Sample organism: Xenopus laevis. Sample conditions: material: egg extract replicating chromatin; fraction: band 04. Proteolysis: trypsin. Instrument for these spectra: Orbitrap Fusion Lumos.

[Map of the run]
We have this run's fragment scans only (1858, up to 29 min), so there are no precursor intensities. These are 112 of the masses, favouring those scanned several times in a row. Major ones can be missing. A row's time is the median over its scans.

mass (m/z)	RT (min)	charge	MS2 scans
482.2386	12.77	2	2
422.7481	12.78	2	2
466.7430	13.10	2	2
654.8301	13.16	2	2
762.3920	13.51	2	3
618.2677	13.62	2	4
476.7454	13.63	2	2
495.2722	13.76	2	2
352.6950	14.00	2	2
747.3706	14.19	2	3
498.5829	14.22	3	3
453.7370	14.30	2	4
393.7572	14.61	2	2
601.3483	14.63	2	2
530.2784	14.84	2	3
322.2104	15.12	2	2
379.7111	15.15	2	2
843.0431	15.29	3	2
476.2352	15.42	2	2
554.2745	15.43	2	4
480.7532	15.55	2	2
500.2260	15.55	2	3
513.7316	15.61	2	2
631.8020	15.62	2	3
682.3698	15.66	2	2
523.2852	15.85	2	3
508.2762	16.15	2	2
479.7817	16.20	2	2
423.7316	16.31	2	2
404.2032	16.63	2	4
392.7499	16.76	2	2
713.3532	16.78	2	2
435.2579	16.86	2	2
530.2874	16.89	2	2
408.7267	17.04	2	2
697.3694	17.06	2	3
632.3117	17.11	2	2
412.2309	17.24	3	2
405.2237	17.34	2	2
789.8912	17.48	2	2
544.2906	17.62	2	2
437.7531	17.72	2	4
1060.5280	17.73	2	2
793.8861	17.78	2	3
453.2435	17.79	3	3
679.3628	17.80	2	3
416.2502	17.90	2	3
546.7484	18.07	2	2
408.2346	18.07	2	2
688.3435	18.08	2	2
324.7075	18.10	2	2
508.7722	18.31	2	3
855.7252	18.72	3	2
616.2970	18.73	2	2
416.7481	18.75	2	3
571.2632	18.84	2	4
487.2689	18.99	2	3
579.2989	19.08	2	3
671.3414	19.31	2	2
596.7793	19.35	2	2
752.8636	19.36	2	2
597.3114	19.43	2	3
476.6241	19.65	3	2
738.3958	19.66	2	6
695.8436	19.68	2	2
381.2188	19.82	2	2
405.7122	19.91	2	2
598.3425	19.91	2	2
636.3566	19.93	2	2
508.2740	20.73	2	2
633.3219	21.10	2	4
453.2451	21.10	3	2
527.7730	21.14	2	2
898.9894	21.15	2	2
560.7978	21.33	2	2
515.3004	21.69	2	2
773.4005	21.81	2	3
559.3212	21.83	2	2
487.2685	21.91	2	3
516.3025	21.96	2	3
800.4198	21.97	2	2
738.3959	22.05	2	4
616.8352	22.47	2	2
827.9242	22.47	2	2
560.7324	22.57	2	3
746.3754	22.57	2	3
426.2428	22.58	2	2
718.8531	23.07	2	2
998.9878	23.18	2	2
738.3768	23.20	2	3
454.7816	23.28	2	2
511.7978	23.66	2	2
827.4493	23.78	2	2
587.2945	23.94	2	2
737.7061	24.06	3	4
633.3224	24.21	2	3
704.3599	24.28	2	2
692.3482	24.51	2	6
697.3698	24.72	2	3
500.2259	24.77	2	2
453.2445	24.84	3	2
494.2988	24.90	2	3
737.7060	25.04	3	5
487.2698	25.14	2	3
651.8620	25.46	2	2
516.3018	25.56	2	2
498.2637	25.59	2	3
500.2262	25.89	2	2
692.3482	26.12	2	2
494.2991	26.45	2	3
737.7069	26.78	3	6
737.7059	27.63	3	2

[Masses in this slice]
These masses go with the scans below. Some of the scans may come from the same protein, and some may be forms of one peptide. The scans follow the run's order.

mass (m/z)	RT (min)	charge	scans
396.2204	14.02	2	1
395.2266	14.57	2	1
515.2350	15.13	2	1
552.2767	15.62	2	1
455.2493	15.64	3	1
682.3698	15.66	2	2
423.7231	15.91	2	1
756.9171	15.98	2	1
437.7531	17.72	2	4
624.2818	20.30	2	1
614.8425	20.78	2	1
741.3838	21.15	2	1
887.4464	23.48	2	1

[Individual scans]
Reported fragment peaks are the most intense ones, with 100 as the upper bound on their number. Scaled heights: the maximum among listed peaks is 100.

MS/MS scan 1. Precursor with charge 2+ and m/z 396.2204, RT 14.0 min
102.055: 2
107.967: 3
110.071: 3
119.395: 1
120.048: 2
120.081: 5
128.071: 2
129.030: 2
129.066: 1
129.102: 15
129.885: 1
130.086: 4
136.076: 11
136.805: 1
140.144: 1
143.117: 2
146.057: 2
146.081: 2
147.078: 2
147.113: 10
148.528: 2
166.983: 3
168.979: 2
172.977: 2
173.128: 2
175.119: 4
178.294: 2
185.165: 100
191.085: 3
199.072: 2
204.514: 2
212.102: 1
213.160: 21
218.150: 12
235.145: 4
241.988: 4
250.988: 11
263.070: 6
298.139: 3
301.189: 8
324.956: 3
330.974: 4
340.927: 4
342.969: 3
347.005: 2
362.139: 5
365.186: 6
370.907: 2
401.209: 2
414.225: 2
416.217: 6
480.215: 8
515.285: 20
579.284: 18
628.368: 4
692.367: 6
First choice: VLVDM[+15.9949]AK
Certainty: high, 98%
From: Bifunctional 3'-5' exonuclease/ATP-dependent helicase WRN (wrn, O93530)
Fragment annotation: 185.165 a2 | 213.160 b2 | 515.285 y5-64 | 579.284 y5 | 129.102 y1-18 | 218.150 y2 | 147.113 y1 | 301.189 y3-64 | 480.215 y4 | 365.186 y3 | 692.367 y6 | 263.070 internal DM[+15.9949] | 416.217 y4-64 | 362.139 internal VDM[+15.9949] | 628.368 y6-64 | 130.086 y1-17

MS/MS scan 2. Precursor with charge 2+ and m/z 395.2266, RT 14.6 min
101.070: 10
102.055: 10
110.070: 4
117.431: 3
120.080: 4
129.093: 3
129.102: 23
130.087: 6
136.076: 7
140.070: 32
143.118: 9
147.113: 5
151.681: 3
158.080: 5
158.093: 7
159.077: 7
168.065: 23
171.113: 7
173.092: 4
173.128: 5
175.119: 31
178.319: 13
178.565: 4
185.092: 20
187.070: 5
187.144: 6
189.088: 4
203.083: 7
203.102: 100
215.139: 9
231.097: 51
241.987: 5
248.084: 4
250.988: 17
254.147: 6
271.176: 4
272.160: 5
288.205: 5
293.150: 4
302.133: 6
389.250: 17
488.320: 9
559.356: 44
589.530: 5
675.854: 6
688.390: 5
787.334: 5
First choice: TEAVTIR
Certainty: high, 99%
From: Inositol 1,4,5-triphosphate receptor associated 2 (irag2.L, A0A8J1MJ49)
Fragment annotation: 203.102 a2 | 231.097 b2 | 559.356 y5 | 175.119 y1 | 389.250 y3 | 102.055 immonium E | 488.320 y4 | 143.118 internal AV-28 | 215.139 internal TI | 171.113 internal AV | 158.093 y1-17 | 254.147 internal AVT-18 | 187.144 internal TI-28 | 302.133 b3 | 272.160 internal AVT | 688.390 y6 | 288.205 y2 | 271.176 y2-17

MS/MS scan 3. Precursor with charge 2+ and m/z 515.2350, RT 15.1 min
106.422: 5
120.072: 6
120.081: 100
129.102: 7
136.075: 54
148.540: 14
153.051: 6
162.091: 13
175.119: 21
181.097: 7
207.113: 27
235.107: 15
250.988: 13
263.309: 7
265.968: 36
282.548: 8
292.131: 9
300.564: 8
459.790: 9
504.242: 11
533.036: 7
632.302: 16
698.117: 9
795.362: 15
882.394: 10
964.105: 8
First choice: FSYQEAER
Certainty: high, 99%
From: Bifunctional 3'-5' exonuclease/ATP-dependent helicase WRN (wrn, O93530)
Fragment annotation: 120.081 immonium F | 136.075 immonium Y | 207.113 a2 | 175.119 y1 | 632.302 y5 | 795.362 y6 | 235.107 b2 | 504.242 y4 | 882.394 y7 | 292.131 internal YQ

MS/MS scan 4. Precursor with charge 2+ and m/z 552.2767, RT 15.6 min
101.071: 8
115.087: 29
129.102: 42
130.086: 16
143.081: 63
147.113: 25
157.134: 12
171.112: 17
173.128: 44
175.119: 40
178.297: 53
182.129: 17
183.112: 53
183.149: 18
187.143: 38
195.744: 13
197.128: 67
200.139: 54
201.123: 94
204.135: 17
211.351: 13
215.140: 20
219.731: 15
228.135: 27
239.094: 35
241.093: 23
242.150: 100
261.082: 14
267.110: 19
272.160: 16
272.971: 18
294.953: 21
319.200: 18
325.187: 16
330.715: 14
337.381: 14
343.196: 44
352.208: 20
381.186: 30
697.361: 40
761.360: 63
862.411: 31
First choice: no peptide assigned

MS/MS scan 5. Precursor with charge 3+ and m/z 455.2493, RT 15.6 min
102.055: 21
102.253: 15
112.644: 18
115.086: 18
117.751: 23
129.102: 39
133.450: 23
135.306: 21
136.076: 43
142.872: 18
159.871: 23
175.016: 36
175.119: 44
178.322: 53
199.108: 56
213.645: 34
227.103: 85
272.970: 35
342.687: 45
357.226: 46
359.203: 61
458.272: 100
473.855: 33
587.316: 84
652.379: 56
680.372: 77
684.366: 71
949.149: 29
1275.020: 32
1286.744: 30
First choice: LSRPPEPEVSPR
Certainty: high, 99%
From: Bifunctional 3'-5' exonuclease/ATP-dependent helicase WRN (wrn, O93530)
Fragment annotation: 458.272 y4 | 227.103 internal PE | 587.316 y5 | 680.372 b6 | 684.366 y6 | 359.203 y3 | 652.379 a6 | 199.108 internal PE-28 | 357.226 b3 | 342.687 y6(2+) | 175.119 y1 | 102.055 immonium E

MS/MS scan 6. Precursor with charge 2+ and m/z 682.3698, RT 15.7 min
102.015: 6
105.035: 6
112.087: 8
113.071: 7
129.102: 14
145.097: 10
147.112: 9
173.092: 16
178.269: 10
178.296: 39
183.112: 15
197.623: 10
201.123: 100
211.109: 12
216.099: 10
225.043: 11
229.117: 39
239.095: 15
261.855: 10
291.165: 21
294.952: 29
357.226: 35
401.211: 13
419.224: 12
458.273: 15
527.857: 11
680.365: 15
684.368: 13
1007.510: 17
Same neutral mass as scan 5, in a different charge state and at about the same time. The peaks in common include scan 5's b3, b6, y4 and y6.
First choice: LSRPPEPEVSPR
Certainty: fairly high, 90%
From: Bifunctional 3'-5' exonuclease/ATP-dependent helicase WRN (wrn, O93530)
Fragment annotation: 201.123 b2 | 357.226 b3 | 1007.510 y9 | 183.112 b2-18 | 680.365 b6 | 458.273 y4 | 684.368 y6 | 112.087 immonium R-17

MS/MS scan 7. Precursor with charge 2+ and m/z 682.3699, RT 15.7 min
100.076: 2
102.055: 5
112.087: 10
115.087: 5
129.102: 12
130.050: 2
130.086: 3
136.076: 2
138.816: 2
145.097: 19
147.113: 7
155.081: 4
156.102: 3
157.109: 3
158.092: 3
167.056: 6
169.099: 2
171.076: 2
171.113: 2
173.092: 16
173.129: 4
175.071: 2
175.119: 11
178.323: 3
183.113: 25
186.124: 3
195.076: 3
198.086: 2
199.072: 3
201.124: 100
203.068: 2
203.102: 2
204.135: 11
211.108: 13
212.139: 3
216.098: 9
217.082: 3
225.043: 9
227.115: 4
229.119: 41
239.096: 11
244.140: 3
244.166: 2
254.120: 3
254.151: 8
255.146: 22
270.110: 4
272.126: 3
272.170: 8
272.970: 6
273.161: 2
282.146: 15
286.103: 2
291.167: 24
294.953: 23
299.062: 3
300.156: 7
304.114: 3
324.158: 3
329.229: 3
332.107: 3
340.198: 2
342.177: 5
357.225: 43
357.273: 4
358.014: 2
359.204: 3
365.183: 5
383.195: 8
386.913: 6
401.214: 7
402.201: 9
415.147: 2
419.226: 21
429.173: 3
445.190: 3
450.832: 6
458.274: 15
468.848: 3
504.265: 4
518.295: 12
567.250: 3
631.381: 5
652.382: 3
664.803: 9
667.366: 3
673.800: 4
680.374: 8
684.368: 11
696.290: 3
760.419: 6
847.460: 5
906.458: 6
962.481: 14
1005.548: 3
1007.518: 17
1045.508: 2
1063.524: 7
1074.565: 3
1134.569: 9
The same precursor as scan 6 and at about the same time. Shared peaks include that scan's b2, b3, b6, y4, y6 and y9.
First choice: LSRPPEPEVSPR
Certainty: high, 99%
From: Bifunctional 3'-5' exonuclease/ATP-dependent helicase WRN (wrn, O93530)
Fragment annotation: 201.124 b2 | 357.225 b3 | 183.113 b2-18 | 255.146 y2-17 | 1007.518 y9 | 458.274 y4 | 684.368 y6 | 175.119 y1 | 112.087 immonium R-17 | 680.374 b6 | 272.170 y2 | 102.055 immonium E | 342.177 y3-17 | 504.265 y9(2+) | 173.129 a2 | 359.204 y3 | 157.109 y1-18 | 329.229 a3 | 1074.565 b10-18 | 652.382 a6 | 324.158 internal PPE | 158.092 y1-17 | 340.198 b3-17

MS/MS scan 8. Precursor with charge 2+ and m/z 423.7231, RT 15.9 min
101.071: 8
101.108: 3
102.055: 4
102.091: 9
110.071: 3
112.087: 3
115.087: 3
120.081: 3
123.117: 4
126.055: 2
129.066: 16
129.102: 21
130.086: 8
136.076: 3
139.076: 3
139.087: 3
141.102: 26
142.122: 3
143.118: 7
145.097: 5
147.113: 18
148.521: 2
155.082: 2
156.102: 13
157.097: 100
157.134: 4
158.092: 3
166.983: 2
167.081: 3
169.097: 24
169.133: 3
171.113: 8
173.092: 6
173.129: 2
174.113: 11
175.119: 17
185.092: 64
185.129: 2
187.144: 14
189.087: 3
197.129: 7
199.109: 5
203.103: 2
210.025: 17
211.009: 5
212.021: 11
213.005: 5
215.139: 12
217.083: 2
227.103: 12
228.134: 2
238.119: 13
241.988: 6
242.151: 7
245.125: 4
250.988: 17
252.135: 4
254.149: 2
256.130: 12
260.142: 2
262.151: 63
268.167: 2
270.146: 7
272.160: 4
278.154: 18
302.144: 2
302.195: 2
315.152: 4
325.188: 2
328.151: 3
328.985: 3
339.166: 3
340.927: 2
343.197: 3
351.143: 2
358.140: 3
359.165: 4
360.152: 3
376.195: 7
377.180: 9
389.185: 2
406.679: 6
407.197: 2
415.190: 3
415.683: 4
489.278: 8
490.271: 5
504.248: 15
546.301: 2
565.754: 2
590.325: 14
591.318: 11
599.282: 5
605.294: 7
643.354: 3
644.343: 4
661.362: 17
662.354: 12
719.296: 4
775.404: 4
First choice: AGLTPEMK
Certainty: fairly high, 90%
From: Bifunctional 3'-5' exonuclease/ATP-dependent helicase WRN (wrn, O93530)
Fragment annotation: 129.102 y1-18 | 147.113 y1 | 278.154 y2 | 129.066 b2 | 504.248 y4 | 130.086 y1-17 | 101.071 a2 | 605.294 y5 | 242.151 b3 | 775.404 y7 | 102.055 immonium E | 343.197 b4 | 101.108 immonium K | 389.185 y3-18 | 260.142 y2-18 | 325.188 b4-18 | 407.197 y3

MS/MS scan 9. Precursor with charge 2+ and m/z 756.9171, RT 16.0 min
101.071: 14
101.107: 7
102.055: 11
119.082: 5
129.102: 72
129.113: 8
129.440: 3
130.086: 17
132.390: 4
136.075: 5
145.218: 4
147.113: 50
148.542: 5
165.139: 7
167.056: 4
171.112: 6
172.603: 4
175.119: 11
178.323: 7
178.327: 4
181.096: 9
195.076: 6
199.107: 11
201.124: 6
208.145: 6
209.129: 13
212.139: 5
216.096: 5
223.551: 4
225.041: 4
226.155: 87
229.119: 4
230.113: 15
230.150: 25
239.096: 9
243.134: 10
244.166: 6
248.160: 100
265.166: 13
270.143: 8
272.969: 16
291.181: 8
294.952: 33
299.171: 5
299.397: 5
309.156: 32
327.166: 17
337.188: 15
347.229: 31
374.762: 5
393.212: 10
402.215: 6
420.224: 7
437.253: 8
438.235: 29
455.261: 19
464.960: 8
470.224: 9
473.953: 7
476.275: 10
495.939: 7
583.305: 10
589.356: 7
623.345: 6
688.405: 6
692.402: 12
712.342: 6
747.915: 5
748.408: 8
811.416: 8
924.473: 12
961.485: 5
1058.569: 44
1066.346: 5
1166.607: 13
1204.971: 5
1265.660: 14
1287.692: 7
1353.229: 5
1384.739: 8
First choice: KPTQPATAELEVTK
Certainty: high, 99%
From: Bifunctional 3'-5' exonuclease/ATP-dependent helicase WRN (wrn, O93530)
Fragment annotation: 248.160 y2 | 226.155 b2 | 129.102 y1-18 | 147.113 y1 | 1058.569 y10 | 309.156 internal PTQ-18 | 347.229 y3 | 438.235 b4-17 | 230.150 y2-18 | 455.261 b4 | 130.086 y1-17 | 327.166 internal PTQ | 230.113 internal TQ | 101.071 immonium Q | 1265.660 b12 | 1166.607 b11 | 209.129 b2-17 | 924.473 b9 | 102.055 immonium E | 199.107 internal PT | 476.275 y4 | 583.305 internal PATAEL | 243.134 internal EL | 181.096 internal PT-18 | 470.224 internal PATAE | 1384.739 y13 | 437.253 b4-18 | 748.408 precursor-17(2+) | 270.143 internal PAT | 1287.692 y12 | 101.107 a1 | 589.356 y5 | 201.124 internal VT | 171.112 internal PT-28 | 208.145 b2-18 | 623.345 b6 | 747.915 precursor-18(2+) | 229.119 internal EV

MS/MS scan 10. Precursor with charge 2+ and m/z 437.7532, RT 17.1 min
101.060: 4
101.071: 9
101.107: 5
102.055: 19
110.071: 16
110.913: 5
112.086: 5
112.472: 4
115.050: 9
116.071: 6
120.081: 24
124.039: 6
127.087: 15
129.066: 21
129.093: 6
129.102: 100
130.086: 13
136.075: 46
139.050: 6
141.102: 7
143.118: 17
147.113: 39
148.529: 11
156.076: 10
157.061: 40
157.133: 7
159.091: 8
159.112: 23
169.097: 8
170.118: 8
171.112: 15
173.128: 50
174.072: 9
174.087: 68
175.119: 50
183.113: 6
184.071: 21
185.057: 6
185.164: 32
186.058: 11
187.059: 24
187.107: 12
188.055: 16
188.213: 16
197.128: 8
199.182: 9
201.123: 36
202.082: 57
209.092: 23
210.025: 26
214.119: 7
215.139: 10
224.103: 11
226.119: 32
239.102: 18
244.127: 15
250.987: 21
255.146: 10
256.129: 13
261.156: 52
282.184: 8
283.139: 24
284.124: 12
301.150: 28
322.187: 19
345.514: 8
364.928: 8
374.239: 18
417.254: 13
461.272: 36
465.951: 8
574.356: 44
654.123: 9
First choice: NSVLSLNK
Certainty: fairly high, 95%
From: Inositol 1,4,5-triphosphate receptor associated 2 (irag2.L, A0A8J1MJ49)
Fragment annotation: 129.102 y1-18 | 174.087 a2 | 202.082 b2 | 261.156 y2 | 574.356 y5 | 147.113 y1 | 461.272 y4 | 301.150 b3 | 283.139 b3-18 | 184.071 b2-18 | 374.239 y3 | 244.127 y2-17 | 130.086 y1-17 | 284.124 b3-17 | 185.057 b2-17 | 101.107 immonium K

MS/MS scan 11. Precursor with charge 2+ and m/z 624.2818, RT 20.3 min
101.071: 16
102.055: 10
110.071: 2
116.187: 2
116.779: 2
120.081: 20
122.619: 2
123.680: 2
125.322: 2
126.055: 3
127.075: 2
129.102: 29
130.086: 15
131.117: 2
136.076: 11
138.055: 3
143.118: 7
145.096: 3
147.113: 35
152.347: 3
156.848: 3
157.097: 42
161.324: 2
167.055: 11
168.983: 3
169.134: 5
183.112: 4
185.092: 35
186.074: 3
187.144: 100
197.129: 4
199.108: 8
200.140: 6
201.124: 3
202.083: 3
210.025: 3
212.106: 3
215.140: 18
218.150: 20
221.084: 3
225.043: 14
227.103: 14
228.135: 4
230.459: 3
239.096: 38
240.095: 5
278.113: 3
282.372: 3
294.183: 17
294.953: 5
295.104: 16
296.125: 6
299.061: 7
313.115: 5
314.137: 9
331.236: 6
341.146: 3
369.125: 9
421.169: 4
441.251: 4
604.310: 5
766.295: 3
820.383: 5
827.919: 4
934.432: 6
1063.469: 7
First choice: SPENSEYFFK
Certainty: high, 99%
From: DNA topoisomerase 2-binding protein 1-A (topbp1-A, Q800K6)
Fragment annotation: 157.097 a2 | 185.092 b2 | 147.113 y1 | 129.102 y1-18 | 120.081 immonium F | 294.183 y2 | 130.086 y1-17 | 136.076 immonium Y | 102.055 immonium E | 314.137 b3 | 1063.469 y8 | 296.125 b3-18 | 934.432 y7 | 604.310 y4 | 820.383 y6 | 441.251 y3 | 341.146 internal PEN

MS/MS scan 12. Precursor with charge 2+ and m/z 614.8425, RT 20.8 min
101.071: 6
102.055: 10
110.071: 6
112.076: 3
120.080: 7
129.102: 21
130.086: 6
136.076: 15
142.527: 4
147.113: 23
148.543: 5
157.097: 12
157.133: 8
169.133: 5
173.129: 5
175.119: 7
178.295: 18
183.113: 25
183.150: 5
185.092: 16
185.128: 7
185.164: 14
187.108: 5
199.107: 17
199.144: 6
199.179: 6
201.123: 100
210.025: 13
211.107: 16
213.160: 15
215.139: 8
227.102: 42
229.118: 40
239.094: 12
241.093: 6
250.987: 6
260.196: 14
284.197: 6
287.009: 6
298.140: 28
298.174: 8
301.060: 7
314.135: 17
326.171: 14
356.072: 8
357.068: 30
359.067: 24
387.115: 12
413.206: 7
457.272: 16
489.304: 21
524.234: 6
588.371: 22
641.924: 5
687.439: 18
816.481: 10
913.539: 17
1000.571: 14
First choice: EVSPEVVTQLK
Certainty: high, 99%
From: Calcineurin-binding protein cabin-1 (cabin1.L, A0A1L8I0F0)
Fragment annotation: 201.123 a2 | 227.102 internal PE | 229.118 b2 | 298.140 b3-18 | 147.113 y1 | 588.371 y5 | 489.304 y4 | 129.102 y1-18 | 687.439 y6 | 314.135 internal SPE | 913.539 y8 | 199.107 internal PE-28 | 185.092 internal SP | 211.107 b2-18 | 457.272 y8(2+) | 260.196 y2 | 1000.571 y9 | 326.171 internal PEV | 157.097 internal SP-28 | 102.055 a1 | 816.481 y7 | 413.206 b4 | 199.144 internal VV | 524.234 b5-18 | 101.071 immonium Q | 130.086 y1-17 | 187.108 internal VS

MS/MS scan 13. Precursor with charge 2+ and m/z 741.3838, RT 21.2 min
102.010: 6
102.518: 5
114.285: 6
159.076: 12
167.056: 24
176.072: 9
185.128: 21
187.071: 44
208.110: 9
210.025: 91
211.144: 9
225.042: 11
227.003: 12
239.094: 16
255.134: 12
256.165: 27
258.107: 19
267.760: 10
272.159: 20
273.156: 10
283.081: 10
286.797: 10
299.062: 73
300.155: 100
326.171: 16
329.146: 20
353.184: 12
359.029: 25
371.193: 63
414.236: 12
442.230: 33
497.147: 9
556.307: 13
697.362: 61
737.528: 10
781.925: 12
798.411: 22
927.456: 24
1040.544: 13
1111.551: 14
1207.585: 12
First choice: DALAALETPGGPNQK
Certainty: high, 99%
From: DNA topoisomerase 2-binding protein 1-A (topbp1-A, Q800K6) (or a close relative)
Fragment annotation: 300.155 b3 | 371.193 b4 | 697.362 y7 | 187.071 b2 | 442.230 b5 | 256.165 internal ALA | 927.456 y9 | 798.411 y8 | 185.128 internal AL | 272.159 a3 | 1040.544 y10 | 159.076 a2 | 353.184 b4-18 | 414.236 a5 | 1207.585 b13

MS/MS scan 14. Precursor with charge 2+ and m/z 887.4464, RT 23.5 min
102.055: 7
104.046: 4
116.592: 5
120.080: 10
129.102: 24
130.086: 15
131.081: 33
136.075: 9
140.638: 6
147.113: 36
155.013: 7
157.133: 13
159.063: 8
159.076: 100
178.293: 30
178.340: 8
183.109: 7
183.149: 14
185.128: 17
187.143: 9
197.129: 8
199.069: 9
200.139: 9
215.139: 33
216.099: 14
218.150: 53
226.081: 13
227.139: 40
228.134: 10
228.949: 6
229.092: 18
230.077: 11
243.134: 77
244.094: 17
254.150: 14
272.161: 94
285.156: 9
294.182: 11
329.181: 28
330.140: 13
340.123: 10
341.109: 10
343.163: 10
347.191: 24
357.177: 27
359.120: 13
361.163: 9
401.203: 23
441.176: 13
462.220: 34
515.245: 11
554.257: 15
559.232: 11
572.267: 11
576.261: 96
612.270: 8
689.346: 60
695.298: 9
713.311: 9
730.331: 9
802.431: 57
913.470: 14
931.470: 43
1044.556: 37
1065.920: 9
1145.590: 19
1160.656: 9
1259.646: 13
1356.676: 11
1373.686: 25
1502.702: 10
First choice: SALENNTLELLNDEAK
Certainty: high, 99%
From: Bromodomain adjacent to zinc finger domain protein 1A (baz1a, Q8UVR5)
Fragment annotation: 159.076 b2 | 576.261 y5 | 272.161 b3 | 243.134 internal LE | 689.346 y6 | 802.431 y7 | 218.150 y2 | 931.470 y8 | 1044.556 y9 | 147.113 y1 | 462.220 y4 | 131.081 a2 | 215.139 internal TL | 329.181 y3-18 | 357.177 internal LEN | 1373.686 y12 | 129.102 y1-18 | 347.191 y3 | 401.203 b4 | 1145.590 y10 | 229.092 internal NN | 244.094 internal EN | 185.128 internal AL | 130.086 y1-17 | 913.470 y8-18 | 216.099 internal NT | 254.150 b3-18 | 330.140 internal NNT | 157.133 internal AL-28 | 1259.646 y11 | 226.081 internal EN-18 | 359.120 internal NDE | 1356.676 y12-17 | 515.245 b5 | 230.077 internal ND | 559.232 y5-17 | 228.134 internal LN | 341.109 internal NDE-18 | 343.163 internal LND | 713.311 b7-17 | 200.139 y2-18 | 187.143 internal TL-28 | 730.331 b7 | 612.270 b6-17 | 197.129 internal TL-18 | 102.055 immonium E

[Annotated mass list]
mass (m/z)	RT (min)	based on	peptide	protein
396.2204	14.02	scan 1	VLVDM[+15.9949]AK	wrn
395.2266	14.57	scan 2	TEAVTIR	irag2.L
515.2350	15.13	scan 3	FSYQEAER	wrn
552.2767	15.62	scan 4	unlabelled	-
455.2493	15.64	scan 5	LSRPPEPEVSPR	wrn
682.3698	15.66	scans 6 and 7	LSRPPEPEVSPR	wrn
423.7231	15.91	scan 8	AGLTPEMK	wrn
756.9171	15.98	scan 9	KPTQPATAELEVTK	wrn
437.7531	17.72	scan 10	NSVLSLNK	irag2.L
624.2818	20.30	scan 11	SPENSEYFFK	topbp1-A
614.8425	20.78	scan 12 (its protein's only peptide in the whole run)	EVSPEVVTQLK	cabin1.L (rests on one peptide)
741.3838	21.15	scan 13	DALAALETPGGPNQK	topbp1-A (or a close relative)
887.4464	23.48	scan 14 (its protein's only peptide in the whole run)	SALENNTLELLNDEAK	baz1a (rests on one peptide)

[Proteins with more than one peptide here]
- Scans 1, 3, 5, 6, 7, 8 and 9: 5 peptides of Bifunctional 3'-5' exonuclease/ATP-dependent helicase WRN (wrn, O93530). These scans cover residues 1058-1065, 1085-1096, 1131-1137, 1254-1261 and 1353-1366 of its 1436 residues.
- Scans 2 and 10: 2 peptides of Inositol 1,4,5-triphosphate receptor associated 2 (irag2.L, A0A8J1MJ49). These scans cover residues 731-737 and 1422-1429 of its 1485 residues.
- Scans 11 and 13: 2 peptides of DNA topoisomerase 2-binding protein 1-A (topbp1-A, Q800K6). These scans cover residues 16-25 and 833-847 of its 1513 residues. 1 of the peptides could also come from a close relative.